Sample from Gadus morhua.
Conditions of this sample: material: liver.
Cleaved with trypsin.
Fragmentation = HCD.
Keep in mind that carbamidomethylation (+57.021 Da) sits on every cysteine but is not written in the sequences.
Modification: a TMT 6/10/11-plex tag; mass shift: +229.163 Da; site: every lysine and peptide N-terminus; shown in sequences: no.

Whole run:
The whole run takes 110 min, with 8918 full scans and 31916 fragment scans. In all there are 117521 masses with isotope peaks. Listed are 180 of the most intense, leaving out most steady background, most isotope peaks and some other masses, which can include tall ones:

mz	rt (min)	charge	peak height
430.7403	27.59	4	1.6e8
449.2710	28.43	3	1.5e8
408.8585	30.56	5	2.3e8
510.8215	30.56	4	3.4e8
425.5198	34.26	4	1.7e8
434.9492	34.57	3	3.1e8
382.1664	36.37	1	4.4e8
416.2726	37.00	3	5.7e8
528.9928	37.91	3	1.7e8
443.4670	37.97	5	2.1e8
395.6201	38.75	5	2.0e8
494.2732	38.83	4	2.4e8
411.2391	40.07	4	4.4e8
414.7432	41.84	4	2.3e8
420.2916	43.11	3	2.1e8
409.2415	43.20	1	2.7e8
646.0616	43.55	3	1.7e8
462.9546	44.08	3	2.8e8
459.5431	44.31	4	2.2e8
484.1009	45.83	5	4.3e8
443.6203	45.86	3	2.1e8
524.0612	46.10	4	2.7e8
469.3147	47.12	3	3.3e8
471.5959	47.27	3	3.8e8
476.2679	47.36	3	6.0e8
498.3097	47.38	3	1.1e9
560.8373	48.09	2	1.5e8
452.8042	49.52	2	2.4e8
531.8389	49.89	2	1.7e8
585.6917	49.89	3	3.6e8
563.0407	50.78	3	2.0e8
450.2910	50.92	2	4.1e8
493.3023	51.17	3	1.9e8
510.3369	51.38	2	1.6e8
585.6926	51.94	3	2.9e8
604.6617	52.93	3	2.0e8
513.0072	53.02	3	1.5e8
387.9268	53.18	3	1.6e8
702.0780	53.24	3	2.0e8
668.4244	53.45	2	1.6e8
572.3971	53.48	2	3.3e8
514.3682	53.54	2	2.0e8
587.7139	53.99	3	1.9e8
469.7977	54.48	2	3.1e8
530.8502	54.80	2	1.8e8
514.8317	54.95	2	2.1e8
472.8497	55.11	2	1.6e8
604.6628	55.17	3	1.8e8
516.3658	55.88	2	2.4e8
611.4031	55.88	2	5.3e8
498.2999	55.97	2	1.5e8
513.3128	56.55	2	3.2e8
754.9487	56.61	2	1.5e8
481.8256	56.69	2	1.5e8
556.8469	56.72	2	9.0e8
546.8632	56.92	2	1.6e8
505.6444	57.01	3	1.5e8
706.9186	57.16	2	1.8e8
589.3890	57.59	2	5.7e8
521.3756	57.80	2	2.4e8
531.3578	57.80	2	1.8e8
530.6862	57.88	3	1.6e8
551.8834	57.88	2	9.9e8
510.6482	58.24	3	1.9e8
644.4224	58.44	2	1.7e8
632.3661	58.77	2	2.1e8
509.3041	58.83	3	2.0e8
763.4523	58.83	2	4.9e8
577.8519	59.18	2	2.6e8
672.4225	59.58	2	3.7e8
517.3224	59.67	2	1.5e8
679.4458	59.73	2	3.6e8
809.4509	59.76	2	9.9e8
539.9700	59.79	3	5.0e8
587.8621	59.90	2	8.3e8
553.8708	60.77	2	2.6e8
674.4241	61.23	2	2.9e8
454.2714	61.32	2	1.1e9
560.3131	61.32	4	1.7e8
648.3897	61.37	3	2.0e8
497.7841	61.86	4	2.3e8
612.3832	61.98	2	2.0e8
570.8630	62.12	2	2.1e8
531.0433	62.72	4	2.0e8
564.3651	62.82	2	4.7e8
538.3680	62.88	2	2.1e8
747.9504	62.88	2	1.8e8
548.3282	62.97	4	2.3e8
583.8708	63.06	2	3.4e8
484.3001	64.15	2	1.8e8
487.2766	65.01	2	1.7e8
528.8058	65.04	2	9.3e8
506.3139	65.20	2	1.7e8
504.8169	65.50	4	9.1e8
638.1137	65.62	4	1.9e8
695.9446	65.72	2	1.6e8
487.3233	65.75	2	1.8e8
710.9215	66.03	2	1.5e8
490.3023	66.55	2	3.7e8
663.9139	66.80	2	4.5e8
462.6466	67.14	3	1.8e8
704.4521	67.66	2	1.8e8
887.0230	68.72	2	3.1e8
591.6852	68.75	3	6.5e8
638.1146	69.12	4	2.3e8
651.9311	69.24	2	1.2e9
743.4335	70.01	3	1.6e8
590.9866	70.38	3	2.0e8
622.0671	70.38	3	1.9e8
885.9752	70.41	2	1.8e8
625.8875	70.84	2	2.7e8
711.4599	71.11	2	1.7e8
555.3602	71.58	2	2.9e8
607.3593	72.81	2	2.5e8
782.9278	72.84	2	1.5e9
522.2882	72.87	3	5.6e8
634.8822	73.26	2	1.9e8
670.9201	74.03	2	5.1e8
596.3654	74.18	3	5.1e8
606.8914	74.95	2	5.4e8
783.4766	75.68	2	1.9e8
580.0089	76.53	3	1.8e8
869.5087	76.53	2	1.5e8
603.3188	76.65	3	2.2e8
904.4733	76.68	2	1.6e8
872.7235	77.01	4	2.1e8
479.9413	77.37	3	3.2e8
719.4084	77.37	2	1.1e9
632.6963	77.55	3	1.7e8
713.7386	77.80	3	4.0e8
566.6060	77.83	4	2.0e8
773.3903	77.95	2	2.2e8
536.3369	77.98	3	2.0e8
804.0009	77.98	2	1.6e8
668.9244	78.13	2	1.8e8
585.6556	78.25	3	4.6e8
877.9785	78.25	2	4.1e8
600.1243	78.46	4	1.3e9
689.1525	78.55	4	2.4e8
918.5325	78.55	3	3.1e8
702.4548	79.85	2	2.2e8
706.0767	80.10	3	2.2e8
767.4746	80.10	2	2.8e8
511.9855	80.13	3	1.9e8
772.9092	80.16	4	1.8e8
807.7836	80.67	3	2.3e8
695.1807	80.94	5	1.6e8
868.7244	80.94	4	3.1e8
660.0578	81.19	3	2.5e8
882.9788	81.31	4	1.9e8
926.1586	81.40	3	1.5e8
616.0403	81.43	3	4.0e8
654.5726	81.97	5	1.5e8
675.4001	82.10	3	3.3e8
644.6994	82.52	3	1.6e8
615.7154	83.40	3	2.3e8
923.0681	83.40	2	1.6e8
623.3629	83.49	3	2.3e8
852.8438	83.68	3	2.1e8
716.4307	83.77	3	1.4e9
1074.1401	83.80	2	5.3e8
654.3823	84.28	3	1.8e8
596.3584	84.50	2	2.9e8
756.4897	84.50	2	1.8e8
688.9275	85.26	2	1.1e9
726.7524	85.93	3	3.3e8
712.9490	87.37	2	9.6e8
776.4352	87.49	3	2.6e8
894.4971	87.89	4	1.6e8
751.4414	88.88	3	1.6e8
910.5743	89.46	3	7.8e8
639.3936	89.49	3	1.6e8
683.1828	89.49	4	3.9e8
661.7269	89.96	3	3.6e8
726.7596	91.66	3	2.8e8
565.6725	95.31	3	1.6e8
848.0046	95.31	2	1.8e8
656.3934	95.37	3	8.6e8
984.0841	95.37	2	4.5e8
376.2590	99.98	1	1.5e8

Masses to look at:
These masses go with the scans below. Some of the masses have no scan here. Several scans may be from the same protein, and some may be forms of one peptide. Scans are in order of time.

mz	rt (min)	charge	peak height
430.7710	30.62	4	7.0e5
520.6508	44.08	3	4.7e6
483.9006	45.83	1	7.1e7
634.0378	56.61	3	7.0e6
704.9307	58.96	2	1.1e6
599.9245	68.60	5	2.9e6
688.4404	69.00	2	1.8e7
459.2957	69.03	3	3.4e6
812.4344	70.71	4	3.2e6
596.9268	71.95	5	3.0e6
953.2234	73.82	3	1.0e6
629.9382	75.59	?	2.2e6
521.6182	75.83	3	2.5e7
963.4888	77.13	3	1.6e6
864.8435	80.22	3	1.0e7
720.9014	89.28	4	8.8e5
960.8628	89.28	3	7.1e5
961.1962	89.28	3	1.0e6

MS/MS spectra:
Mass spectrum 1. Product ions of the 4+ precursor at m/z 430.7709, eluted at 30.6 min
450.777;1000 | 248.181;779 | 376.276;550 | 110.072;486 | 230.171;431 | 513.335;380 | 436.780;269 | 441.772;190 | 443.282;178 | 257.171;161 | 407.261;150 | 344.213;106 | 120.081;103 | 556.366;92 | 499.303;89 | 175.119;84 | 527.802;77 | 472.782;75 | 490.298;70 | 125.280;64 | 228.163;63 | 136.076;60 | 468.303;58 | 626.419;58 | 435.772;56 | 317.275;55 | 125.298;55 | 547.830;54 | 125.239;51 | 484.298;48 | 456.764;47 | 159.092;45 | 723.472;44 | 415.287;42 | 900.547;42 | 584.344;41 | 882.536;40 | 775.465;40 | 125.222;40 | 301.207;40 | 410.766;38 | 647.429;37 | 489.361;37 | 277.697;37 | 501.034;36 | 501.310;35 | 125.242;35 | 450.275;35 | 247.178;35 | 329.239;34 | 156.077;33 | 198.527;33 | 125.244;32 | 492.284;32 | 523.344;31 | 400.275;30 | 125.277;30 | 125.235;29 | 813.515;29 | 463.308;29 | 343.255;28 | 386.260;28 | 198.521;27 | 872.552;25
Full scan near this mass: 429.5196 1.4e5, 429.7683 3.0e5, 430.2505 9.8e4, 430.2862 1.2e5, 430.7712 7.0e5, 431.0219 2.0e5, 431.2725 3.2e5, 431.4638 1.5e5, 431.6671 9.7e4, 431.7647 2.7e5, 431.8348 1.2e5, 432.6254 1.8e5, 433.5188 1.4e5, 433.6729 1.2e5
Rank 1: RLVASGSPPIHK
Est. probability: 99%
Also possible: nothing close
From: Peroxisomal bifunctional enzyme (ehhadh, A0A8C5F889)
Fragment matches:
450.777;1000 (b7++) | 248.181;779 (unknown) | 376.276;550 (y1) | 110.072;486 (H immonium) | 230.171;431 (tag ion) | 513.335;380 (y2) | 436.780;269 (unknown) | 441.772;190 (b7-H2O++) | 443.282;178 (unknown) | 257.171;161 (y2++) | 407.261;150 (b6++) | 344.213;106 (unknown) | 120.081;103 (unknown) | 556.366;92 (unknown) | 499.303;89 (b8++) | 175.119;84 (unknown) | 527.802;77 (unknown) | 472.782;75 (unknown) | 490.298;70 (b8-H2O++) | 125.280;64 (unknown) | 228.163;63 (unknown) | 136.076;60 (unknown) | 468.303;58 (unknown) | 626.419;58 (y3) | 435.772;56 (unknown) | 317.275;55 (unknown) | 125.298;55 (unknown) | 547.830;54 (b9++) | 125.239;51 (unknown) | 484.298;48 (unknown) | 456.764;47 (unknown) | 159.092;45 (unknown) | 723.472;44 (y4) | 415.287;42 (unknown) | 900.547;42 (b7) | 584.344;41 (unknown) | 882.536;40 (b7-H2O) | 775.465;40 (unknown) | 125.222;40 (unknown) | 301.207;40 (unknown) | 410.766;38 (y5++) | 647.429;37 (unknown) | 489.361;37 (unknown) | 277.697;37 (unknown) | 501.034;36 (unknown) | 501.310;35 (unknown) | 125.242;35 (unknown) | 450.275;35 (unknown) | 247.178;35 (unknown) | 329.239;34 (unknown) | 156.077;33 (unknown) | 198.527;33 (unknown) | 125.244;32 (unknown) | 492.284;32 (unknown) | 523.344;31 (unknown) | 400.275;30 (unknown) | 125.277;30 (unknown) | 125.235;29 (unknown) | 813.515;29 (b6) | 463.308;29 (unknown) | 343.255;28 (unknown) | 386.260;28 (unknown) | 198.521;27 (unknown) | 872.552;25 (a7)

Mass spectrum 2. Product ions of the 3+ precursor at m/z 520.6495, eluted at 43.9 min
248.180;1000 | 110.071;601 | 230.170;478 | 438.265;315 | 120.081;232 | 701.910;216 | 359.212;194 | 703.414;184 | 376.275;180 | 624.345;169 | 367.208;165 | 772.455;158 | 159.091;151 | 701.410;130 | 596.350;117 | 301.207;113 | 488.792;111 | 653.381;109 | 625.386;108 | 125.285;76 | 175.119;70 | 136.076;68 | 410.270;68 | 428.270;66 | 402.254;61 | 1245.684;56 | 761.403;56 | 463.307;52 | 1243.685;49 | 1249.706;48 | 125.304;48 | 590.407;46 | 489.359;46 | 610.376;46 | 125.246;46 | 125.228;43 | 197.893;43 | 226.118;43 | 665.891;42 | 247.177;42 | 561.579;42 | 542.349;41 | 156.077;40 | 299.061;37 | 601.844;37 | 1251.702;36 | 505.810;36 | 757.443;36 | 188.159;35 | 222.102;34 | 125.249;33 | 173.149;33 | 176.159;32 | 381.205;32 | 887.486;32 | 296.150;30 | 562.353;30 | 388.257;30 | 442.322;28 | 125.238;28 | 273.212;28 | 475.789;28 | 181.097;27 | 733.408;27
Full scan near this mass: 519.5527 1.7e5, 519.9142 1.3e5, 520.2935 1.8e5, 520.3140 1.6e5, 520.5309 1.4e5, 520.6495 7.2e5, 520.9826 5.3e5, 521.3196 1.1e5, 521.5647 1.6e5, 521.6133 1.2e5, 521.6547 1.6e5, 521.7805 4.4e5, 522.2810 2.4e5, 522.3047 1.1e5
Rank 1: SKEFFSK
Est. probability: 90%
Also possible: nothing close
From: Peroxiredoxin-1 (prdx2, A0A8C4Z702)
Fragment matches:
248.180;1000 (unknown) | 110.071;601 (unknown) | 230.170;478 (tag ion) | 438.265;315 (unknown) | 120.081;232 (F immonium) | 701.910;216 (unknown) | 359.212;194 (unknown) | 703.414;184 (unknown) | 376.275;180 (y1) | 624.345;169 (unknown) | 367.208;165 (unknown) | 772.455;158 (unknown) | 159.091;151 (unknown) | 701.410;130 (unknown) | 596.350;117 (unknown) | 301.207;113 (unknown) | 488.792;111 (unknown) | 653.381;109 (unknown) | 625.386;108 (unknown) | 125.285;76 (unknown) | 175.119;70 (unknown) | 136.076;68 (unknown) | 410.270;68 (unknown) | 428.270;66 (unknown) | 402.254;61 (b3++) | 1245.684;56 (unknown) | 761.403;56 (unknown) | 463.307;52 (y2) | 1243.685;49 (unknown) | 1249.706;48 (unknown) | 125.304;48 (unknown) | 590.407;46 (unknown) | 489.359;46 (unknown) | 610.376;46 (y3) | 125.246;46 (unknown) | 125.228;43 (unknown) | 197.893;43 (unknown) | 226.118;43 (unknown) | 665.891;42 (unknown) | 247.177;42 (unknown) | 561.579;42 (unknown) | 542.349;41 (unknown) | 156.077;40 (unknown) | 299.061;37 (unknown) | 601.844;37 (unknown) | 1251.702;36 (unknown) | 505.810;36 (unknown) | 757.443;36 (y4) | 188.159;35 (unknown) | 222.102;34 (unknown) | 125.249;33 (unknown) | 173.149;33 (unknown) | 176.159;32 (unknown) | 381.205;32 (unknown) | 887.486;32 (unknown) | 296.150;30 (unknown) | 562.353;30 (unknown) | 388.257;30 (unknown) | 442.322;28 (unknown) | 125.238;28 (unknown) | 273.212;28 (unknown) | 475.789;28 (b4++) | 181.097;27 (unknown) | 733.408;27 (unknown)

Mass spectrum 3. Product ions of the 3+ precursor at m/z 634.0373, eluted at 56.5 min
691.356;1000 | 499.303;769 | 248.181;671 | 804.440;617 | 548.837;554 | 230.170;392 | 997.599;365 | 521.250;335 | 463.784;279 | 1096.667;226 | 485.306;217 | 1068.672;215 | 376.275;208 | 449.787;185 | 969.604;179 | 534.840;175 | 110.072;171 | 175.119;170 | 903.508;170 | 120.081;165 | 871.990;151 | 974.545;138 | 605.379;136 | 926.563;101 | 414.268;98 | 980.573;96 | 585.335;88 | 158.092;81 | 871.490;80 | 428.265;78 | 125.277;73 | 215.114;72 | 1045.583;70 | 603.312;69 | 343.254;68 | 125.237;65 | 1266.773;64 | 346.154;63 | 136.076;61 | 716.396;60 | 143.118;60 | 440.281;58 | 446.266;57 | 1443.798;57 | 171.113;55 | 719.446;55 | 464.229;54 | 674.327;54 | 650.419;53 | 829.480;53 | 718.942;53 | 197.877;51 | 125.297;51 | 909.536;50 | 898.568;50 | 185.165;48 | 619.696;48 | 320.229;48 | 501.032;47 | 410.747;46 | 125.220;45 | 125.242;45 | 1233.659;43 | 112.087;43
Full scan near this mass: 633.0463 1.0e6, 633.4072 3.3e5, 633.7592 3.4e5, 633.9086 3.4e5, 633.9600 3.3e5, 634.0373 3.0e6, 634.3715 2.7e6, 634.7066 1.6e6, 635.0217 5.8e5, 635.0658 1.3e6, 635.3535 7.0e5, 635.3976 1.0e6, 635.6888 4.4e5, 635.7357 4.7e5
Rank 1: ARPISTAAVIGLGTMGR
Est. probability: 99%
Also possible: nothing close
From: Peroxisomal bifunctional enzyme (ehhadh, A0A8C5F889)
Fragment matches:
691.356;1000 (y7) | 499.303;769 (b8++) | 248.181;671 (unknown) | 804.440;617 (y8) | 548.837;554 (b9++) | 230.170;392 (tag ion) | 997.599;365 (b8) | 521.250;335 (y5) | 463.784;279 (b7++) | 1096.667;226 (b9) | 485.306;217 (unknown) | 1068.672;215 (a9) | 376.275;208 (unknown) | 449.787;185 (unknown) | 969.604;179 (a8) | 534.840;175 (unknown) | 110.072;171 (unknown) | 175.119;170 (y1) | 903.508;170 (y9) | 120.081;165 (unknown) | 871.990;151 (unknown) | 974.545;138 (y10) | 605.379;136 (b10++) | 926.563;101 (b7) | 414.268;98 (unknown) | 980.573;96 (b8-NH3) | 585.335;88 (unknown) | 158.092;81 (y1-NH3) | 871.490;80 (unknown) | 428.265;78 (b6++) | 125.277;73 (unknown) | 215.114;72 (y2-NH3) | 1045.583;70 (y11) | 603.312;69 (unknown) | 343.254;68 (unknown) | 125.237;65 (unknown) | 1266.773;64 (b11) | 346.154;63 (y3-NH3) | 136.076;61 (unknown) | 716.396;60 (unknown) | 143.118;60 (int. AV-CO) | 440.281;58 (b2-NH3) | 446.266;57 (unknown) | 1443.798;57 (y15) | 171.113;55 (int. AV) | 719.446;55 (b13++ iso1) | 464.229;54 (y4) | 674.327;54 (y7-NH3) | 650.419;53 (b4-NH3) | 829.480;53 (unknown) | 718.942;53 (b13++) | 197.877;51 (unknown) | 125.297;51 (unknown) | 909.536;50 (b7-NH3) | 898.568;50 (a7) | 185.165;48 (unknown) | 619.696;48 (unknown) | 320.229;48 (unknown) | 501.032;47 (unknown) | 410.747;46 (unknown) | 125.220;45 (unknown) | 125.242;45 (unknown) | 1233.659;43 (y13) | 112.087;43 (R-NH3 immonium)

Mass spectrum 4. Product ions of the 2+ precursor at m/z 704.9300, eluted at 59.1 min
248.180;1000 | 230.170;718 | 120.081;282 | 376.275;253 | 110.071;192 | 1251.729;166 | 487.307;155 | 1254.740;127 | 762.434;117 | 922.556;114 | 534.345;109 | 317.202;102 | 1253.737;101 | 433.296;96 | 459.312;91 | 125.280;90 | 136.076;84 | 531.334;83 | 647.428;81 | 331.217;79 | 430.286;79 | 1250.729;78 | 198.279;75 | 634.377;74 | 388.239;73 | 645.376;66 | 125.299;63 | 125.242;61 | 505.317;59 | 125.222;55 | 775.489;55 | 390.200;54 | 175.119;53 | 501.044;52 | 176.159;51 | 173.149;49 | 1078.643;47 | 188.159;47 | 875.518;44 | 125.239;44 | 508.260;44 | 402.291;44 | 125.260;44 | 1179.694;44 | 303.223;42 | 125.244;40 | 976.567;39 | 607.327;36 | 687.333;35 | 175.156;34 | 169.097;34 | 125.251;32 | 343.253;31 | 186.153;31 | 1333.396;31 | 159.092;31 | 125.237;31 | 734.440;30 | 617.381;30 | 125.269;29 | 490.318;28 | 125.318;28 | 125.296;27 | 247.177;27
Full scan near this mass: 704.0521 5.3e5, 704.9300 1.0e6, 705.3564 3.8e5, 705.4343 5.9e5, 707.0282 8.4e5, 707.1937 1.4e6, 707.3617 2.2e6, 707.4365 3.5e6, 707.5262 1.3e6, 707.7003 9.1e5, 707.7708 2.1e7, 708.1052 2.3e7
Rank 1: TGVFQLTGK
Est. probability: 99%
Also possible: nothing close
From: Leucine-rich repeat-containing protein 57 (lrrc57, A0A8C5F5F7)
Fragment matches:
248.180;1000 (unknown) | 230.170;718 (tag ion) | 120.081;282 (F immonium) | 376.275;253 (y1) | 110.071;192 (unknown) | 1251.729;166 (unknown) | 487.307;155 (b3) | 1254.740;127 (unknown) | 762.434;117 (b5) | 922.556;114 (y6) | 534.345;109 (y3) | 317.202;102 (unknown) | 1253.737;101 (unknown) | 433.296;96 (y2) | 459.312;91 (a3) | 125.280;90 (unknown) | 136.076;84 (unknown) | 531.334;83 (unknown) | 647.428;81 (y4) | 331.217;79 (b1) | 430.286;79 (unknown) | 1250.729;78 (unknown) | 198.279;75 (unknown) | 634.377;74 (b4) | 388.239;73 (b2) | 645.376;66 (unknown) | 125.299;63 (unknown) | 125.242;61 (unknown) | 505.317;59 (unknown) | 125.222;55 (unknown) | 775.489;55 (y5) | 390.200;54 (unknown) | 175.119;53 (unknown) | 501.044;52 (unknown) | 176.159;51 (unknown) | 173.149;49 (unknown) | 1078.643;47 (y8) | 188.159;47 (unknown) | 875.518;44 (b6) | 125.239;44 (unknown) | 508.260;44 (unknown) | 402.291;44 (unknown) | 125.260;44 (unknown) | 1179.694;44 (unknown) | 303.223;42 (a1) | 125.244;40 (unknown) | 976.567;39 (b7) | 607.327;36 (unknown) | 687.333;35 (unknown) | 175.156;34 (unknown) | 169.097;34 (unknown) | 125.251;32 (unknown) | 343.253;31 (unknown) | 186.153;31 (unknown) | 1333.396;31 (unknown) | 159.092;31 (unknown) | 125.237;31 (unknown) | 734.440;30 (a5) | 617.381;30 (unknown) | 125.269;29 (unknown) | 490.318;28 (unknown) | 125.318;28 (unknown) | 125.296;27 (unknown) | 247.177;27 (unknown)

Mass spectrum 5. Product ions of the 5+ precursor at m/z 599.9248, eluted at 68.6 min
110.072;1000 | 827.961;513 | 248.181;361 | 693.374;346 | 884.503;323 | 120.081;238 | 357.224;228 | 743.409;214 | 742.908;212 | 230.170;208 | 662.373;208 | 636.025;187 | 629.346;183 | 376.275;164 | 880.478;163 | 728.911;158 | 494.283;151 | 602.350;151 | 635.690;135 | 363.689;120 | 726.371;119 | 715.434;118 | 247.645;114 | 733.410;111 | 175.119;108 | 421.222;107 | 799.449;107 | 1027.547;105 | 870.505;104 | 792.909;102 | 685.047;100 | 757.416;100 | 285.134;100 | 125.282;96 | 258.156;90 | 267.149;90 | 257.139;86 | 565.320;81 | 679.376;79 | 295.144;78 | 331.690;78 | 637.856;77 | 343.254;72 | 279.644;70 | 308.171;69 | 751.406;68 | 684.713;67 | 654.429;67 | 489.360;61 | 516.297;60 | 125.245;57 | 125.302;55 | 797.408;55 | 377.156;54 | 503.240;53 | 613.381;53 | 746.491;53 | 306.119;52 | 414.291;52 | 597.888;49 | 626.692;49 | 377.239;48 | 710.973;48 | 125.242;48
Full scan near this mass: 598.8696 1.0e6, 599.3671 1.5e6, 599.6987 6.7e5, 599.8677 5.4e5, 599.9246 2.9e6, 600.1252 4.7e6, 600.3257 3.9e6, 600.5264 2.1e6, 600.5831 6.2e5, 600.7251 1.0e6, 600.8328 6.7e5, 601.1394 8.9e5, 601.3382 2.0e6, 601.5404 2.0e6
Rank 1: LASCTLRPEQVLGLHFFAPAHVM(ox)R
Est. probability: 99%
Also possible: nothing close
From: Peroxisomal bifunctional enzyme (ehhadh, A0A8C5F889)
Fragment matches:
110.072;1000 (H immonium) | 827.961;513 (b13++) | 248.181;361 (unknown) | 693.374;346 (b10++) | 884.503;323 (b14++) | 120.081;238 (F immonium) | 357.224;228 (y3-CH4SO) | 743.409;214 (b11++ iso1) | 742.908;212 (b11++) | 230.170;208 (tag ion) | 662.373;208 (y6-CH4SO) | 636.025;187 (b15+++ iso1) | 629.346;183 (b9++) | 376.275;164 (unknown) | 880.478;163 (y8-CH4SO) | 728.911;158 (unknown) | 494.283;151 (y4-CH4SO) | 602.350;151 (unknown) | 635.690;135 (b15+++) | 363.689;120 (y6++) | 726.371;119 (y6) | 715.434;118 (unknown) | 247.645;114 (y4-CH4SO++) | 733.410;111 (y7-CH4SO) | 175.119;108 (y1) | 421.222;107 (y3) | 799.449;107 (b12++) | 1027.547;105 (y9-CH4SO) | 870.505;104 (unknown) | 792.909;102 (unknown) | 685.047;100 (b16+++ iso1) | 757.416;100 (b18+++) | 285.134;100 (int. HF) | 125.282;96 (unknown) | 258.156;90 (y2-CH4SO) | 267.149;90 (int. FF-CO) | 257.139;86 (int. HF-CO) | 565.320;81 (y5-CH4SO) | 679.376;79 (unknown) | 295.144;78 (int. FF) | 331.690;78 (y6-CH4SO++) | 637.856;77 (unknown) | 343.254;72 (b1) | 279.644;70 (y4++) | 308.171;69 (int. GLH) | 751.406;68 (unknown) | 684.713;67 (b16+++) | 654.429;67 (unknown) | 489.360;61 (unknown) | 516.297;60 (b7++) | 125.245;57 (unknown) | 125.302;55 (unknown) | 797.408;55 (y7) | 377.156;54 (unknown) | 503.240;53 (int. HFFA) | 613.381;53 (unknown) | 746.491;53 (unknown) | 306.119;52 (unknown) | 414.291;52 (b2) | 597.888;49 (unknown) | 626.692;49 (unknown) | 377.239;48 (unknown) | 710.973;48 (unknown) | 125.242;48 (unknown)

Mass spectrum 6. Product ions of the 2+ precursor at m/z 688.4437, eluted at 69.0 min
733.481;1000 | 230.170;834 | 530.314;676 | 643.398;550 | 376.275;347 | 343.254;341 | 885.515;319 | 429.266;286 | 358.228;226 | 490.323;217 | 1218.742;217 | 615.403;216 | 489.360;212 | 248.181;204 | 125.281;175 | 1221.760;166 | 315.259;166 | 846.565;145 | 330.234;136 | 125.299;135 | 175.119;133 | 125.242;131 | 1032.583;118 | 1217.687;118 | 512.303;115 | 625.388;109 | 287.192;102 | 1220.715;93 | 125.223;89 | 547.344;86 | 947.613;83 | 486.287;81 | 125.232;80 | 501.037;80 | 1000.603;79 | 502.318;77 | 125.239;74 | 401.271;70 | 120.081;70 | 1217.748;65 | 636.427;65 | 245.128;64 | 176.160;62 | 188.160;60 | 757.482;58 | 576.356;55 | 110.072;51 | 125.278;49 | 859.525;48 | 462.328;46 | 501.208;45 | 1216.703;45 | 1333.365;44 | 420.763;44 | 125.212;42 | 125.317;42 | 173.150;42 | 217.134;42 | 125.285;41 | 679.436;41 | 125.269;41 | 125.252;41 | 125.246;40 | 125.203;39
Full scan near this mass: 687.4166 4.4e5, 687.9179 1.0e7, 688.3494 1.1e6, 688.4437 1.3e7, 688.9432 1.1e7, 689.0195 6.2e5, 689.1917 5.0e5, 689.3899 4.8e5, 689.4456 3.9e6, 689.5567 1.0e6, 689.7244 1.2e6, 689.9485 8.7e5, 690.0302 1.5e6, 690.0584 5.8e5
Rank 1: GAATLPFLK
Est. probability: 90%
Also possible: nothing close
From: Peroxisomal bifunctional enzyme (ehhadh, A0A8C5F889)
Fragment matches:
733.481;1000 (y4) | 230.170;834 (tag ion) | 530.314;676 (b4) | 643.398;550 (b5) | 376.275;347 (y1) | 343.254;341 (unknown) | 885.515;319 (unknown) | 429.266;286 (b3) | 358.228;226 (b2) | 490.323;217 (unknown) | 1218.742;217 (unknown) | 615.403;216 (a5) | 489.360;212 (y2) | 248.181;204 (unknown) | 125.281;175 (unknown) | 1221.760;166 (unknown) | 315.259;166 (unknown) | 846.565;145 (y5) | 330.234;136 (a2) | 125.299;135 (unknown) | 175.119;133 (unknown) | 125.242;131 (unknown) | 1032.583;118 (unknown) | 1217.687;118 (unknown) | 512.303;115 (b4-H2O) | 625.388;109 (b5-H2O) | 287.192;102 (b1) | 1220.715;93 (unknown) | 125.223;89 (unknown) | 547.344;86 (unknown) | 947.613;83 (y6) | 486.287;81 (unknown) | 125.232;80 (unknown) | 501.037;80 (unknown) | 1000.603;79 (b8) | 502.318;77 (a4) | 125.239;74 (unknown) | 401.271;70 (a3) | 120.081;70 (F immonium) | 1217.748;65 (unknown) | 636.427;65 (y3) | 245.128;64 (int. PF) | 176.160;62 (unknown) | 188.160;60 (unknown) | 757.482;58 (unknown) | 576.356;55 (unknown) | 110.072;51 (unknown) | 125.278;49 (unknown) | 859.525;48 (unknown) | 462.328;46 (unknown) | 501.208;45 (unknown) | 1216.703;45 (unknown) | 1333.365;44 (unknown) | 420.763;44 (unknown) | 125.212;42 (unknown) | 125.317;42 (unknown) | 173.150;42 (unknown) | 217.134;42 (int. PF-CO) | 125.285;41 (unknown) | 679.436;41 (precursor-H2O++) | 125.269;41 (unknown) | 125.252;41 (unknown) | 125.246;40 (unknown) | 125.203;39 (unknown)

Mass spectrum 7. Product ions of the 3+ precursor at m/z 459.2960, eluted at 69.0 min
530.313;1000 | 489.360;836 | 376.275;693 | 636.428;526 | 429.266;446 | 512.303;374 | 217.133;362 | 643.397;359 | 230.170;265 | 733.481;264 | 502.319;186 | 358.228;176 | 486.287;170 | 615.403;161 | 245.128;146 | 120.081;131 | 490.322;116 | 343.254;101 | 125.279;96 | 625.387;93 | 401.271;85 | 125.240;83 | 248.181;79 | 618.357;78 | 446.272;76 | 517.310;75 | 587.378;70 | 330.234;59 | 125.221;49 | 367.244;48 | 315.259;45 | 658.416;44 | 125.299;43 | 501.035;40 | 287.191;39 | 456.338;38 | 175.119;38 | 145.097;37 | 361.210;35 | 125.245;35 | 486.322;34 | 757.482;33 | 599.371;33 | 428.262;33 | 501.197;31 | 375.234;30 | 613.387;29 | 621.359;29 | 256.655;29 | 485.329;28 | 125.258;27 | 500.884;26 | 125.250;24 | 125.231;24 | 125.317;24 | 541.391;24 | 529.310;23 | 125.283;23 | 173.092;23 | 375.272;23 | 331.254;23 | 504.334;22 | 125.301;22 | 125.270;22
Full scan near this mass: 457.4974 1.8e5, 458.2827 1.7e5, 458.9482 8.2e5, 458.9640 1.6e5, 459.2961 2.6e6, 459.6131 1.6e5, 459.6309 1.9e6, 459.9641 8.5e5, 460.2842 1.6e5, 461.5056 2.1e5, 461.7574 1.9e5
The same neutral mass as scan 6, in a different charge state and at about the same time. The peaks in common include that scan's b2, b3, b4, b5, y1, y2, y3 and y4.
Rank 1: GAATLPFLK
Est. probability: 99%
Also possible: nothing close
From: Peroxisomal bifunctional enzyme (ehhadh, A0A8C5F889)
Fragment matches:
530.313;1000 (b4) | 489.360;836 (y2) | 376.275;693 (y1) | 636.428;526 (y3) | 429.266;446 (b3) | 512.303;374 (b4-H2O) | 217.133;362 (int. PF-CO) | 643.397;359 (b5) | 230.170;265 (tag ion) | 733.481;264 (y4) | 502.319;186 (a4) | 358.228;176 (b2) | 486.287;170 (unknown) | 615.403;161 (a5) | 245.128;146 (int. PF) | 120.081;131 (F immonium) | 490.322;116 (unknown) | 343.254;101 (unknown) | 125.279;96 (unknown) | 625.387;93 (b5-H2O) | 401.271;85 (a3) | 125.240;83 (unknown) | 248.181;79 (unknown) | 618.357;78 (unknown) | 446.272;76 (unknown) | 517.310;75 (unknown) | 587.378;70 (unknown) | 330.234;59 (a2) | 125.221;49 (unknown) | 367.244;48 (y4++) | 315.259;45 (unknown) | 658.416;44 (unknown) | 125.299;43 (unknown) | 501.035;40 (unknown) | 287.191;39 (b1) | 456.338;38 (unknown) | 175.119;38 (unknown) | 145.097;37 (int. AT-CO) | 361.210;35 (unknown) | 125.245;35 (unknown) | 486.322;34 (unknown) | 757.482;33 (unknown) | 599.371;33 (unknown) | 428.262;33 (unknown) | 501.197;31 (unknown) | 375.234;30 (unknown) | 613.387;29 (unknown) | 621.359;29 (unknown) | 256.655;29 (unknown) | 485.329;28 (unknown) | 125.258;27 (unknown) | 500.884;26 (unknown) | 125.250;24 (unknown) | 125.231;24 (unknown) | 125.317;24 (unknown) | 541.391;24 (unknown) | 529.310;23 (unknown) | 125.283;23 (unknown) | 173.092;23 (int. AT) | 375.272;23 (unknown) | 331.254;23 (unknown) | 504.334;22 (unknown) | 125.301;22 (unknown) | 125.270;22 (unknown)
Probably mixed in: LFPGITAATVR/3 at m/z 458.95, with y1 175.119, y3 375.234, y4 446.272, b2 490.322, y5 517.310, b3 587.378, y6 618.357, b5 757.482

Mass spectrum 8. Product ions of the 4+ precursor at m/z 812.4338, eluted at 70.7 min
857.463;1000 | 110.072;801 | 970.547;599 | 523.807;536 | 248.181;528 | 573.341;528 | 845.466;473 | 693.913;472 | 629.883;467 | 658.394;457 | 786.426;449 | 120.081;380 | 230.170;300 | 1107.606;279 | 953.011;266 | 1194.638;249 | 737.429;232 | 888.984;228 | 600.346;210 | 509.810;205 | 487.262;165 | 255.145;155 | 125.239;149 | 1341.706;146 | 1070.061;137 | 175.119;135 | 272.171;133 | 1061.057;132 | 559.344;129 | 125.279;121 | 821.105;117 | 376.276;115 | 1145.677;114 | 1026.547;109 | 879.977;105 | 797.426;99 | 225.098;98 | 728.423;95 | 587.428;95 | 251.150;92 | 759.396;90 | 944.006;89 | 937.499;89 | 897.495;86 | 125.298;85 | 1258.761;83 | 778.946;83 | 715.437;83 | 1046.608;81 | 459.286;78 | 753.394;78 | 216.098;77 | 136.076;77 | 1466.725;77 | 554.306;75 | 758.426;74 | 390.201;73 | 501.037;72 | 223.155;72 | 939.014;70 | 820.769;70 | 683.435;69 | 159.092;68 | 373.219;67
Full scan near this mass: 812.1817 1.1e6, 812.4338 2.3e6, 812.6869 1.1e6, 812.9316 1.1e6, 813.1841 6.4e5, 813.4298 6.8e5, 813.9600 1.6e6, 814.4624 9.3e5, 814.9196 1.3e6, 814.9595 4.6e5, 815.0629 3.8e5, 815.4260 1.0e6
Rank 1: KIGCEVLGASTDSQFSHLAWINTPR with an M+1 precursor
Est. probability: 99%
Also possible: nothing close
From: Peroxiredoxin-1 (prdx2, A0A8C4Z702)
Fragment matches:
857.463;1000 (y7) | 110.072;801 (H immonium) | 970.547;599 (y8) | 523.807;536 (b5++) | 248.181;528 (unknown) | 573.341;528 (b6++) | 845.466;473 (b12++) | 693.913;472 (b9++) | 629.883;467 (b7++) | 658.394;457 (b8++) | 786.426;449 (y6) | 120.081;380 (F immonium) | 230.170;300 (tag ion) | 1107.606;279 (y9) | 953.011;266 (b14++) | 1194.638;249 (y10) | 737.429;232 (b10++) | 888.984;228 (b13++) | 600.346;210 (y5) | 509.810;205 (unknown) | 487.262;165 (y4) | 255.145;155 (y2-NH3) | 125.239;149 (unknown) | 1341.706;146 (y11) | 1070.061;137 (b16++) | 175.119;135 (y1) | 272.171;133 (y2) | 1061.057;132 (b16-H2O++) | 559.344;129 (unknown) | 125.279;121 (unknown) | 821.105;117 (b19+++ iso1) | 376.276;115 (unknown) | 1145.677;114 (b6) | 1026.547;109 (b15++) | 879.977;105 (b13-H2O++) | 797.426;99 (unknown) | 225.098;98 (int. SH) | 728.423;95 (b10-H2O++) | 587.428;95 (b1) | 251.150;92 (int. HL) | 759.396;90 (b17+++) | 944.006;89 (b14-H2O++) | 937.499;89 (unknown) | 897.495;86 (unknown) | 125.298;85 (unknown) | 1258.761;83 (b7) | 778.946;83 (b11-H2O++) | 715.437;83 (unknown) | 1046.608;81 (b5) | 459.286;78 (b4++) | 753.394;78 (unknown) | 216.098;77 (int. SQ) | 136.076;77 (unknown) | 1466.725;77 (unknown) | 554.306;75 (y9++) | 758.426;74 (unknown) | 390.201;73 (unknown) | 501.037;72 (unknown) | 223.155;72 (int. HL-CO) | 939.014;70 (unknown) | 820.769;70 (b19+++) | 683.435;69 (unknown) | 159.092;68 (W immonium) | 373.219;67 (y3)

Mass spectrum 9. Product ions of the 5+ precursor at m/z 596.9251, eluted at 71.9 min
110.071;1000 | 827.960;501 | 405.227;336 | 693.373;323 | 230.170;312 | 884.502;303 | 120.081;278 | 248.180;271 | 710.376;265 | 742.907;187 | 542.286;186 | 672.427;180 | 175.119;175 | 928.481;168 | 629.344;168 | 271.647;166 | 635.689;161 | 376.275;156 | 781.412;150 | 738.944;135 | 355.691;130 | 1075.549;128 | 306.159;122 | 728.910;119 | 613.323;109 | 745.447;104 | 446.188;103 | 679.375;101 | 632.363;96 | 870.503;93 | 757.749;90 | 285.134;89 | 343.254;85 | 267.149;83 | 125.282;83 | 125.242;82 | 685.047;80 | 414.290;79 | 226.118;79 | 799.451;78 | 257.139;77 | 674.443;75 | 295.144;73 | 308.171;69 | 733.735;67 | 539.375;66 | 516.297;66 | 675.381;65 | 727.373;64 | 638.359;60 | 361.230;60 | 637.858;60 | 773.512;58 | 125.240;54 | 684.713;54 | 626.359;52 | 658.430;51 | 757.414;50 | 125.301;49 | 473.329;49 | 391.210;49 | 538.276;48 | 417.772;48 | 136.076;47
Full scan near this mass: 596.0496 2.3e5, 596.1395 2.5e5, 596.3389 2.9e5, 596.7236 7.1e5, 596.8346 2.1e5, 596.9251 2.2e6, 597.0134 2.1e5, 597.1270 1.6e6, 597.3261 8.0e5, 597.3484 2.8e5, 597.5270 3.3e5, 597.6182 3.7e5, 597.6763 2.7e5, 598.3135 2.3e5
Rank 1: LASCTLRPEQVLGLHFFAPAHVMR with an M+1 precursor
Est. probability: 99%
Also possible: nothing close
From: Peroxisomal bifunctional enzyme (ehhadh, A0A8C5F889)
Fragment matches:
110.071;1000 (H immonium) | 827.960;501 (b13++) | 405.227;336 (y3) | 693.373;323 (b10++) | 230.170;312 (tag ion) | 884.502;303 (b14++) | 120.081;278 (F immonium) | 248.180;271 (unknown) | 710.376;265 (y6) | 742.907;187 (b11++) | 542.286;186 (y4) | 672.427;180 (unknown) | 175.119;175 (y1) | 928.481;168 (y8) | 629.344;168 (b9++) | 271.647;166 (y4++) | 635.689;161 (b15+++) | 376.275;156 (unknown) | 781.412;150 (y7) | 738.944;135 (unknown) | 355.691;130 (y6++) | 1075.549;128 (y9) | 306.159;122 (y2) | 728.910;119 (unknown) | 613.323;109 (y5) | 745.447;104 (unknown) | 446.188;103 (unknown) | 679.375;101 (unknown) | 632.363;96 (unknown) | 870.503;93 (unknown) | 757.749;90 (b18+++ iso1) | 285.134;89 (int. HF) | 343.254;85 (b1) | 267.149;83 (int. FF-CO) | 125.282;83 (unknown) | 125.242;82 (unknown) | 685.047;80 (b16+++ iso1) | 414.290;79 (b2) | 226.118;79 (unknown) | 799.451;78 (b12++) | 257.139;77 (int. HF-CO) | 674.443;75 (unknown) | 295.144;73 (int. FF) | 308.171;69 (int. GLH) | 733.735;67 (b17+++) | 539.375;66 (unknown) | 516.297;66 (b7++) | 675.381;65 (unknown) | 727.373;64 (unknown) | 638.359;60 (unknown) | 361.230;60 (unknown) | 637.858;60 (unknown) | 773.512;58 (unknown) | 125.240;54 (unknown) | 684.713;54 (b16+++) | 626.359;52 (unknown) | 658.430;51 (unknown) | 757.414;50 (b18+++) | 125.301;49 (unknown) | 473.329;49 (a3) | 391.210;49 (y7++) | 538.276;48 (y9++) | 417.772;48 (unknown) | 136.076;47 (unknown)

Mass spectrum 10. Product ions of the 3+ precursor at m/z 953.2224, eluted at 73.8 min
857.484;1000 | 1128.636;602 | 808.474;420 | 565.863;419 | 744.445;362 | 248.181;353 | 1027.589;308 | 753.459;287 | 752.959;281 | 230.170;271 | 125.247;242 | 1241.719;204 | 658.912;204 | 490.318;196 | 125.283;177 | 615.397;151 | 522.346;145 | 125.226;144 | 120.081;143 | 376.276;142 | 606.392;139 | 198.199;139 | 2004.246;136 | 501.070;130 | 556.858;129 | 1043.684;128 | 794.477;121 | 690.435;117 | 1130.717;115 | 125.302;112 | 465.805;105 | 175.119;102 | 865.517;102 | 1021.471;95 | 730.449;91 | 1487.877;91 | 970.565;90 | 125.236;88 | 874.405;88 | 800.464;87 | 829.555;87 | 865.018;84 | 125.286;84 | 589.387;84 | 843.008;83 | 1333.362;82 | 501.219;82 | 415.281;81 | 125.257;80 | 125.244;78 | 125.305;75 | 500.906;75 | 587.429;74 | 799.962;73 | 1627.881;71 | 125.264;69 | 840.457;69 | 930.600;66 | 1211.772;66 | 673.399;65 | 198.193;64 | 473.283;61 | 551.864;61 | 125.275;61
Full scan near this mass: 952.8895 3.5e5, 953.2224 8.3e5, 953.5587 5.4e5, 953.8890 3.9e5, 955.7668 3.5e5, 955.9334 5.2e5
Rank 1: KLETLSVSGNQITGLPSSLGQLR with an M+1 precursor
Est. probability: 99%
Also possible: nothing close
From: Leucine-rich repeat-containing protein 57 (lrrc57, A0A8C5F5F7)
Fragment matches:
857.484;1000 (y8) | 1128.636;602 (y11) | 808.474;420 (b11++) | 565.863;419 (b6++) | 744.445;362 (b10++) | 248.181;353 (unknown) | 1027.589;308 (y10) | 753.459;287 (unknown) | 752.959;281 (unknown) | 230.170;271 (tag ion) | 125.247;242 (unknown) | 1241.719;204 (y12) | 658.912;204 (b8++) | 490.318;196 (unknown) | 125.283;177 (unknown) | 615.397;151 (b7++) | 522.346;145 (b5++) | 125.226;144 (unknown) | 120.081;143 (unknown) | 376.276;142 (unknown) | 606.392;139 (b7-H2O++) | 198.199;139 (unknown) | 2004.246;136 (unknown) | 501.070;130 (unknown) | 556.858;129 (b6-H2O++) | 1043.684;128 (b5) | 794.477;121 (unknown) | 690.435;117 (unknown) | 1130.717;115 (b6) | 125.302;112 (unknown) | 465.805;105 (b4++) | 175.119;102 (y1) | 865.517;102 (b12++ iso1) | 1021.471;95 (unknown) | 730.449;91 (unknown) | 1487.877;91 (b10) | 970.565;90 (y9) | 125.236;88 (unknown) | 874.405;88 (unknown) | 800.464;87 (b11-NH3++ iso1) | 829.555;87 (b3) | 865.018;84 (b12++) | 125.286;84 (unknown) | 589.387;84 (unknown) | 843.008;83 (unknown) | 1333.362;82 (unknown) | 501.219;82 (unknown) | 415.281;81 (b3++) | 125.257;80 (unknown) | 125.244;78 (unknown) | 125.305;75 (unknown) | 500.906;75 (unknown) | 587.429;74 (b1) | 799.962;73 (b11-NH3++) | 1627.881;71 (y16) | 125.264;69 (unknown) | 840.457;69 (y8-NH3) | 930.600;66 (b4) | 1211.772;66 (b7-H2O) | 673.399;65 (y6) | 198.193;64 (unknown) | 473.283;61 (y4) | 551.864;61 (unknown) | 125.275;61 (unknown)

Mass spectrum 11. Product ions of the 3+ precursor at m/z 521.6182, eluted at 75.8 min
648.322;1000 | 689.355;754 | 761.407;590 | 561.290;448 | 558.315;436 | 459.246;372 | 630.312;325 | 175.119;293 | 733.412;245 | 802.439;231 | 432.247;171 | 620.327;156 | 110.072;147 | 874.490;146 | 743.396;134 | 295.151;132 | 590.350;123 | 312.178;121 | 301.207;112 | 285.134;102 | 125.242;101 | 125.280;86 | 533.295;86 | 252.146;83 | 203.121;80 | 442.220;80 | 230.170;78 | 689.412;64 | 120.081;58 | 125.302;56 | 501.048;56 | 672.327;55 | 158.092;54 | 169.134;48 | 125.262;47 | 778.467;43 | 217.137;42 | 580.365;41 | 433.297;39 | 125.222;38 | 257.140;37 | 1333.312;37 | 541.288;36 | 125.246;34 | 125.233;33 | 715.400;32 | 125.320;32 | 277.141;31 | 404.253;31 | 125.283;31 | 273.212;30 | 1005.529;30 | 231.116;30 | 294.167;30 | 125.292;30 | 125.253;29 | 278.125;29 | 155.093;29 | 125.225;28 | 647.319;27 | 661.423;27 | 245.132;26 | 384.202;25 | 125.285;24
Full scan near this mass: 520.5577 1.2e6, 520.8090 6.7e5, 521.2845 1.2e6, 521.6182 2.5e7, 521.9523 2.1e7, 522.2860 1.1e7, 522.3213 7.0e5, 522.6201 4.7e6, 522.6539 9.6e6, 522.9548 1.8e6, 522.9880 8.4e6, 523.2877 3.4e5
Rank 1: AMESLIMVFHR
Est. probability: 99%
Also possible: nothing close
From: Protein S100 (s100a10a, A0A8C5AZX1)
Fragment matches:
648.322;1000 (b4) | 689.355;754 (y5) | 761.407;590 (b5) | 561.290;448 (b3) | 558.315;436 (y4) | 459.246;372 (y3) | 630.312;325 (b4-H2O) | 175.119;293 (y1) | 733.412;245 (a5) | 802.439;231 (y6) | 432.247;171 (b2) | 620.327;156 (a4) | 110.072;147 (H immonium) | 874.490;146 (b6) | 743.396;134 (b5-H2O) | 295.151;132 (y2-NH3) | 590.350;123 (unknown) | 312.178;121 (y2) | 301.207;112 (b1) | 285.134;102 (int. FH) | 125.242;101 (unknown) | 125.280;86 (unknown) | 533.295;86 (a3) | 252.146;83 (unknown) | 203.121;80 (int. MV-CO) | 442.220;80 (y3-NH3) | 230.170;78 (tag ion) | 689.412;64 (unknown) | 120.081;58 (F immonium) | 125.302;56 (unknown) | 501.048;56 (unknown) | 672.327;55 (y5-NH3) | 158.092;54 (y1-NH3) | 169.134;48 (unknown) | 125.262;47 (unknown) | 778.467;43 (unknown) | 217.137;42 (int. IM-CO) | 580.365;41 (unknown) | 433.297;39 (unknown) | 125.222;38 (unknown) | 257.140;37 (int. FH-CO) | 1333.312;37 (unknown) | 541.288;36 (y4-NH3) | 125.246;34 (unknown) | 125.233;33 (unknown) | 715.400;32 (unknown) | 125.320;32 (unknown) | 277.141;31 (unknown) | 404.253;31 (a2) | 125.283;31 (unknown) | 273.212;30 (a1) | 1005.529;30 (b7) | 231.116;30 (int. MV) | 294.167;30 (y2-H2O) | 125.292;30 (unknown) | 125.253;29 (unknown) | 278.125;29 (unknown) | 155.093;29 (unknown) | 125.225;28 (unknown) | 647.319;27 (unknown) | 661.423;27 (unknown) | 245.132;26 (int. IM) | 384.202;25 (int. VFH) | 125.285;24 (unknown)

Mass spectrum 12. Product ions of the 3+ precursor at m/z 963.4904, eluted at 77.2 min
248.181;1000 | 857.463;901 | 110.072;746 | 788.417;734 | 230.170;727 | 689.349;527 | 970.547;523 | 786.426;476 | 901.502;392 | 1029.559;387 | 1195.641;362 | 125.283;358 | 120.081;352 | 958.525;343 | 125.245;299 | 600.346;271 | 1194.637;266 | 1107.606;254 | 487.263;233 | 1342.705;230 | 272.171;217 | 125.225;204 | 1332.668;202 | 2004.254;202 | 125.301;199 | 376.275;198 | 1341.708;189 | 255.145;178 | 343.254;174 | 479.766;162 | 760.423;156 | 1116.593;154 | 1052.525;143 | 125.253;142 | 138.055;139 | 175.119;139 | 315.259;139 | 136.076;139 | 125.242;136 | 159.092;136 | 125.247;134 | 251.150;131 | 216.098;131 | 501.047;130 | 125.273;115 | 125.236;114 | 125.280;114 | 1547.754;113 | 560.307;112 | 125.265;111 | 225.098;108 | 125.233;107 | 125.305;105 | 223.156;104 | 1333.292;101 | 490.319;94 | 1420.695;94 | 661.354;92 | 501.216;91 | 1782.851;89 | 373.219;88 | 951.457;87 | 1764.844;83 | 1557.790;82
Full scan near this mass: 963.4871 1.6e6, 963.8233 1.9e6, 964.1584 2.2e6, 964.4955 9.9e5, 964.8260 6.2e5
Rank 1: IGCEVLGASTDSQFSHLAWINTPR
Est. probability: 99%
Also possible: nothing close
From: Peroxiredoxin-1 (prdx2, A0A8C4Z702)
Fragment matches:
248.181;1000 (unknown) | 857.463;901 (y7) | 110.072;746 (H immonium) | 788.417;734 (b5) | 230.170;727 (tag ion) | 689.349;527 (b4) | 970.547;523 (y8) | 786.426;476 (y6) | 901.502;392 (b6) | 1029.559;387 (b8) | 1195.641;362 (y10 iso1) | 125.283;358 (unknown) | 120.081;352 (F immonium) | 958.525;343 (b7) | 125.245;299 (unknown) | 600.346;271 (y5) | 1194.637;266 (y10) | 1107.606;254 (y9) | 487.263;233 (y4) | 1342.705;230 (y11 iso1) | 272.171;217 (y2) | 125.225;204 (unknown) | 1332.668;202 (b11) | 2004.254;202 (unknown) | 125.301;199 (unknown) | 376.275;198 (unknown) | 1341.708;189 (y11) | 255.145;178 (y2-NH3) | 343.254;174 (b1) | 479.766;162 (unknown) | 760.423;156 (a5) | 1116.593;154 (b9) | 1052.525;143 (unknown) | 125.253;142 (unknown) | 138.055;139 (unknown) | 175.119;139 (y1) | 315.259;139 (a1) | 136.076;139 (unknown) | 125.242;136 (unknown) | 159.092;136 (W immonium) | 125.247;134 (unknown) | 251.150;131 (int. HL) | 216.098;131 (int. SQ) | 501.047;130 (unknown) | 125.273;115 (unknown) | 125.236;114 (unknown) | 125.280;114 (unknown) | 1547.754;113 (b13) | 560.307;112 (b3) | 125.265;111 (unknown) | 225.098;108 (int. SH) | 125.233;107 (unknown) | 125.305;105 (unknown) | 223.156;104 (int. HL-CO) | 1333.292;101 (unknown) | 490.319;94 (unknown) | 1420.695;94 (unknown) | 661.354;92 (a4) | 501.216;91 (unknown) | 1782.851;89 (unknown) | 373.219;88 (y3) | 951.457;87 (b16-NH3++) | 1764.844;83 (b15-NH3) | 1557.790;82 (unknown)

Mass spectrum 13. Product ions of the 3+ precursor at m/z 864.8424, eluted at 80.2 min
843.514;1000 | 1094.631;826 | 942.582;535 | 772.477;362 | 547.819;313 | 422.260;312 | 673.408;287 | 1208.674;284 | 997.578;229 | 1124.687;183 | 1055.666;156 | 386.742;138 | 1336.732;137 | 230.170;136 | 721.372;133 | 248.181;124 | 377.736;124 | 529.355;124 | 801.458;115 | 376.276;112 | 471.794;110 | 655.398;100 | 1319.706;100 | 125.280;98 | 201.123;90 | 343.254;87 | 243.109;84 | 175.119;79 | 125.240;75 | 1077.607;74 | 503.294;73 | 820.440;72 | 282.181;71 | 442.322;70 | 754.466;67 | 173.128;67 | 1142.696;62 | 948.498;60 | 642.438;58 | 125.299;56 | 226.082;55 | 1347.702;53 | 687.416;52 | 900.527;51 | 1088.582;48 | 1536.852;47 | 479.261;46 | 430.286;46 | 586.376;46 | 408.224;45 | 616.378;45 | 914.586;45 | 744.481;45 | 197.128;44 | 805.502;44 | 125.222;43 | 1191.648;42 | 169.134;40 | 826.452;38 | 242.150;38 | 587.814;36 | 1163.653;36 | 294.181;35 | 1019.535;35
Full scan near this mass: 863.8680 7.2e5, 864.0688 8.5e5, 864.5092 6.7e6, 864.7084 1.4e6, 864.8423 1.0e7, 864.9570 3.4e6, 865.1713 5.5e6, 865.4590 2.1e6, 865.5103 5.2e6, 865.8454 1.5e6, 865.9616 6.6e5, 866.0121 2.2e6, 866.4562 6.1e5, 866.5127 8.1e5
Rank 1: IVSGSVAVISIQNPPVNALSAAVR with an M+1 precursor
Est. probability: 99%
Also possible: nothing close
From: Peroxisomal bifunctional enzyme (ehhadh, A0A8C5F889)
Fragment matches:
843.514;1000 (b7) | 1094.631;826 (y11) | 942.582;535 (b8) | 772.477;362 (b6) | 547.819;313 (y11++) | 422.260;312 (unknown) | 673.408;287 (b5) | 1208.674;284 (y12) | 997.578;229 (y10) | 1124.687;183 (b10-H2O) | 1055.666;156 (b9) | 386.742;138 (unknown) | 1336.732;137 (y13) | 230.170;136 (tag ion) | 721.372;133 (unknown) | 248.181;124 (unknown) | 377.736;124 (unknown) | 529.355;124 (b3) | 801.458;115 (y8) | 376.276;112 (unknown) | 471.794;110 (unknown) | 655.398;100 (b5-H2O) | 1319.706;100 (y13-NH3) | 125.280;98 (unknown) | 201.123;90 (int. IS) | 343.254;87 (b1) | 243.109;84 (int. QN) | 175.119;79 (y1) | 125.240;75 (unknown) | 1077.607;74 (y11-NH3) | 503.294;73 (y5) | 820.440;72 (unknown) | 282.181;71 (unknown) | 442.322;70 (b2) | 754.466;67 (b6-H2O) | 173.128;67 (int. IS-CO) | 1142.696;62 (b10) | 948.498;60 (unknown) | 642.438;58 (unknown) | 125.299;56 (unknown) | 226.082;55 (unknown) | 1347.702;53 (unknown) | 687.416;52 (y7) | 900.527;51 (y9) | 1088.582;48 (unknown) | 1536.852;47 (y15) | 479.261;46 (int. PPVNA) | 430.286;46 (unknown) | 586.376;46 (b4) | 408.224;45 (int. NPPV) | 616.378;45 (y6) | 914.586;45 (a8) | 744.481;45 (a6) | 197.128;44 (int. PV) | 805.502;44 (unknown) | 125.222;43 (unknown) | 1191.648;42 (y12-NH3) | 169.134;40 (int. PV-CO) | 826.452;38 (unknown) | 242.150;38 (int. IQ) | 587.814;36 (unknown) | 1163.653;36 (unknown) | 294.181;35 (int. PPV) | 1019.535;35 (unknown)

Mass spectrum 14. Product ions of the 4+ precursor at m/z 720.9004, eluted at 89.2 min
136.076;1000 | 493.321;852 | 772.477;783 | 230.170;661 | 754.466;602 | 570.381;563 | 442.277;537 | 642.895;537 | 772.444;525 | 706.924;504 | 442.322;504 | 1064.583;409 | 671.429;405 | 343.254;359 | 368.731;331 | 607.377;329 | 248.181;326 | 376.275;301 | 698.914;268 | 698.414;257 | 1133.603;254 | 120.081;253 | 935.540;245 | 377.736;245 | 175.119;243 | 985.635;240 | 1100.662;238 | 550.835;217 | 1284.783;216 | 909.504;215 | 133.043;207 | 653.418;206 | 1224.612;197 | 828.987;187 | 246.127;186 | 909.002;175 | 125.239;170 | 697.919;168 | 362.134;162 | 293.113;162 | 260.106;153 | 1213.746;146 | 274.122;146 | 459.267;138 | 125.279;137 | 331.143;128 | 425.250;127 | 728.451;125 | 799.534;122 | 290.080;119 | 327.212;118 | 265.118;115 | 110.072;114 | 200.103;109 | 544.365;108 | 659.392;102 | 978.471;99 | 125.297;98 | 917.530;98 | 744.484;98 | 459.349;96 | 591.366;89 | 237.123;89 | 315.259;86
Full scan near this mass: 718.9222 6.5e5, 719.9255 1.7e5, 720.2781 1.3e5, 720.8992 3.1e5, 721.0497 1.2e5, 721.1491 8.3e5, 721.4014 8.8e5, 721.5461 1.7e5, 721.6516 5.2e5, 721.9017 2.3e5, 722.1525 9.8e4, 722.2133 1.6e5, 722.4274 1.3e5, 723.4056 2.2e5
Rank 1: LVQTTYECLMQAIDSVKPGIR
Est. probability: 99%
Also possible: nothing close
From: Methionine aminopeptidase (A0A8C5FEV7)
Fragment matches:
136.076;1000 (Y immonium) | 493.321;852 (y7++) | 772.477;783 (b5) | 230.170;661 (tag ion) | 754.466;602 (b5-H2O) | 570.381;563 (b3) | 442.277;537 (y4) | 642.895;537 (y10++) | 772.444;525 (y12++) | 706.924;504 (y11++) | 442.322;504 (b2) | 1064.583;409 (b7) | 671.429;405 (b4) | 343.254;359 (b1) | 368.731;331 (unknown) | 607.377;329 (y9++) | 248.181;326 (unknown) | 376.275;301 (unknown) | 698.914;268 (y11-NH3++ iso1) | 698.414;257 (y11-NH3++) | 1133.603;254 (unknown) | 120.081;253 (unknown) | 935.540;245 (b6) | 377.736;245 (unknown) | 175.119;243 (y1) | 985.635;240 (y7) | 1100.662;238 (y8) | 550.835;217 (y8++) | 1284.783;216 (y10) | 909.504;215 (y14++ iso1) | 133.043;207 (C(cam) immonium) | 653.418;206 (b4-H2O) | 1224.612;197 (b8) | 828.987;187 (y13++) | 246.127;186 (int. CL-CO) | 909.002;175 (y14++) | 125.239;170 (unknown) | 697.919;168 (y11-H2O++) | 362.134;162 (unknown) | 293.113;162 (int. YE) | 260.106;153 (int. MQ) | 1213.746;146 (y9) | 274.122;146 (int. CL) | 459.267;138 (unknown) | 125.279;137 (unknown) | 331.143;128 (int. MQA) | 425.250;127 (y4-NH3) | 728.451;125 (unknown) | 799.534;122 (y5) | 290.080;119 (int. EC) | 327.212;118 (y3-H2O) | 265.118;115 (int. TY) | 110.072;114 (unknown) | 200.103;109 (int. QA) | 544.365;108 (int. SVK) | 659.392;102 (int. DSVK) | 978.471;99 (unknown) | 125.297;98 (unknown) | 917.530;98 (b6-H2O) | 744.484;98 (a5) | 459.349;96 (unknown) | 591.366;89 (unknown) | 237.123;89 (int. TY-CO) | 315.259;86 (a1)

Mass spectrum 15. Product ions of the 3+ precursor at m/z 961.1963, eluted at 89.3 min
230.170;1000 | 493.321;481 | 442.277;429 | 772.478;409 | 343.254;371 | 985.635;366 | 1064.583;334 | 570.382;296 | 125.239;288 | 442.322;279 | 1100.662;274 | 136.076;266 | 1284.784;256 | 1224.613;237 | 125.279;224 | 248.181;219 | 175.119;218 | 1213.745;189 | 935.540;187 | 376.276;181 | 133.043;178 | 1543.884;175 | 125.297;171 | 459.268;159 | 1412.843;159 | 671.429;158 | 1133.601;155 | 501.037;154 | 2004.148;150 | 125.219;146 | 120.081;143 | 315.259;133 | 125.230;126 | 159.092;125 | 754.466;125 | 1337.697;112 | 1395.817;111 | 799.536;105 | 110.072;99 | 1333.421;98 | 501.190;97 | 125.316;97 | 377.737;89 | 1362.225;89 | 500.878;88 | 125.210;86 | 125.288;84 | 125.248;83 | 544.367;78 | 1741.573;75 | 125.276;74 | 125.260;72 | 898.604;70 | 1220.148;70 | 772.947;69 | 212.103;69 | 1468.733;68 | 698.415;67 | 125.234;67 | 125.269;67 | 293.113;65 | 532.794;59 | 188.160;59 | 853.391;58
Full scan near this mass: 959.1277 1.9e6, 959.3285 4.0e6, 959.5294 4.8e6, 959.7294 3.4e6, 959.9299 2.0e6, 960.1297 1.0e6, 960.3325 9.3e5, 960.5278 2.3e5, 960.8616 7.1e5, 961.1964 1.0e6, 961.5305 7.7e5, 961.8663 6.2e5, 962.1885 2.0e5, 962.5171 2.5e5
Rank 1: LVQTTYECLMQAIDSVKPGIR with an M+1 precursor
Est. probability: 99%
Also possible: nothing close
From: Methionine aminopeptidase (A0A8C5FEV7)
Fragment matches:
230.170;1000 (tag ion) | 493.321;481 (y7++) | 442.277;429 (y4) | 772.478;409 (b5) | 343.254;371 (b1) | 985.635;366 (y7) | 1064.583;334 (b7) | 570.382;296 (b3) | 125.239;288 (unknown) | 442.322;279 (b2) | 1100.662;274 (y8) | 136.076;266 (Y immonium) | 1284.784;256 (y10) | 1224.613;237 (b8) | 125.279;224 (unknown) | 248.181;219 (unknown) | 175.119;218 (y1) | 1213.745;189 (y9) | 935.540;187 (b6) | 376.276;181 (unknown) | 133.043;178 (C(cam) immonium) | 1543.884;175 (y12) | 125.297;171 (unknown) | 459.268;159 (unknown) | 1412.843;159 (y11) | 671.429;158 (b4) | 1133.601;155 (unknown) | 501.037;154 (unknown) | 2004.148;150 (unknown) | 125.219;146 (unknown) | 120.081;143 (unknown) | 315.259;133 (a1) | 125.230;126 (unknown) | 159.092;125 (unknown) | 754.466;125 (b5-H2O) | 1337.697;112 (b9) | 1395.817;111 (y11-NH3) | 799.536;105 (y5) | 110.072;99 (unknown) | 1333.421;98 (unknown) | 501.190;97 (unknown) | 125.316;97 (unknown) | 377.737;89 (unknown) | 1362.225;89 (unknown) | 500.878;88 (unknown) | 125.210;86 (unknown) | 125.288;84 (unknown) | 125.248;83 (unknown) | 544.367;78 (int. SVK) | 1741.573;75 (unknown) | 125.276;74 (unknown) | 125.260;72 (unknown) | 898.604;70 (y6) | 1220.148;70 (b17++) | 772.947;69 (unknown) | 212.103;69 (unknown) | 1468.733;68 (b10) | 698.415;67 (y11-NH3++) | 125.234;67 (unknown) | 125.269;67 (unknown) | 293.113;65 (int. YE) | 532.794;59 (unknown) | 188.160;59 (unknown) | 853.391;58 (unknown)

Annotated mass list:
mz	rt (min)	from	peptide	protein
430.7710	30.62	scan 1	RLVASGSPPIHK	ehhadh
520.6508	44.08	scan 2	SKEFFSK	prdx2
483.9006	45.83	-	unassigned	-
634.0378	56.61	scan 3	ARPISTAAVIGLGTMGR	ehhadh
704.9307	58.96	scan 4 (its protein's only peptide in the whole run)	TGVFQLTGK	lrrc57 (rests on one peptide)
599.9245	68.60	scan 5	LASCTLRPEQVLGLHFFAPAHVM(ox)R	ehhadh
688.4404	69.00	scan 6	GAATLPFLK	ehhadh
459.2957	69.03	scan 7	GAATLPFLK	ehhadh
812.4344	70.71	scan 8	KIGCEVLGASTDSQFSHLAWINTPR with an M+1 precursor	prdx2
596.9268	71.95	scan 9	LASCTLRPEQVLGLHFFAPAHVMR with an M+1 precursor	ehhadh
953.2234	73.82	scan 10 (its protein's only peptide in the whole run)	KLETLSVSGNQITGLPSSLGQLR with an M+1 precursor	lrrc57 (rests on one peptide)
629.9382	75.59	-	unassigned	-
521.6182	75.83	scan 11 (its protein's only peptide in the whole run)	AMESLIMVFHR	s100a10a (rests on one peptide)
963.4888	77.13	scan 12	IGCEVLGASTDSQFSHLAWINTPR	prdx2
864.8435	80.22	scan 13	IVSGSVAVISIQNPPVNALSAAVR with an M+1 precursor	ehhadh
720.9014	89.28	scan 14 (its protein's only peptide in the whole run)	LVQTTYECLMQAIDSVKPGIR	Methionine aminopeptidase (A0A8C5FEV7) (rests on one peptide)
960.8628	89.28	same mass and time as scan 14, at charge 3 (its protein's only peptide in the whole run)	LVQTTYECLMQAIDSVKPGIR	Methionine aminopeptidase (A0A8C5FEV7) (rests on one peptide)
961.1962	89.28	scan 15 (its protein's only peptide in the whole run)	LVQTTYECLMQAIDSVKPGIR with an M+1 precursor	Methionine aminopeptidase (A0A8C5FEV7) (rests on one peptide)

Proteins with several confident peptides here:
- Scans 1, 3, 5, 6, 7, 9 and 13: 5 peptides of Peroxisomal bifunctional enzyme (ehhadh, A0A8C5F889). These scans cover residues 6-29, 241-249, 296-312, 407-430 and 689-700 of its 712 residues.
- Scans 2, 8 and 12: 3 peptides of Peroxiredoxin-1 (prdx2, A0A8C4Z702). These scans cover residues 67-91 and 190-196 of its 197 residues.
- Scans 4 and 10: 2 peptides of Leucine-rich repeat-containing protein 57 (lrrc57, A0A8C5F5F7). These scans cover residues 16-24 and 85-107 of its 238 residues.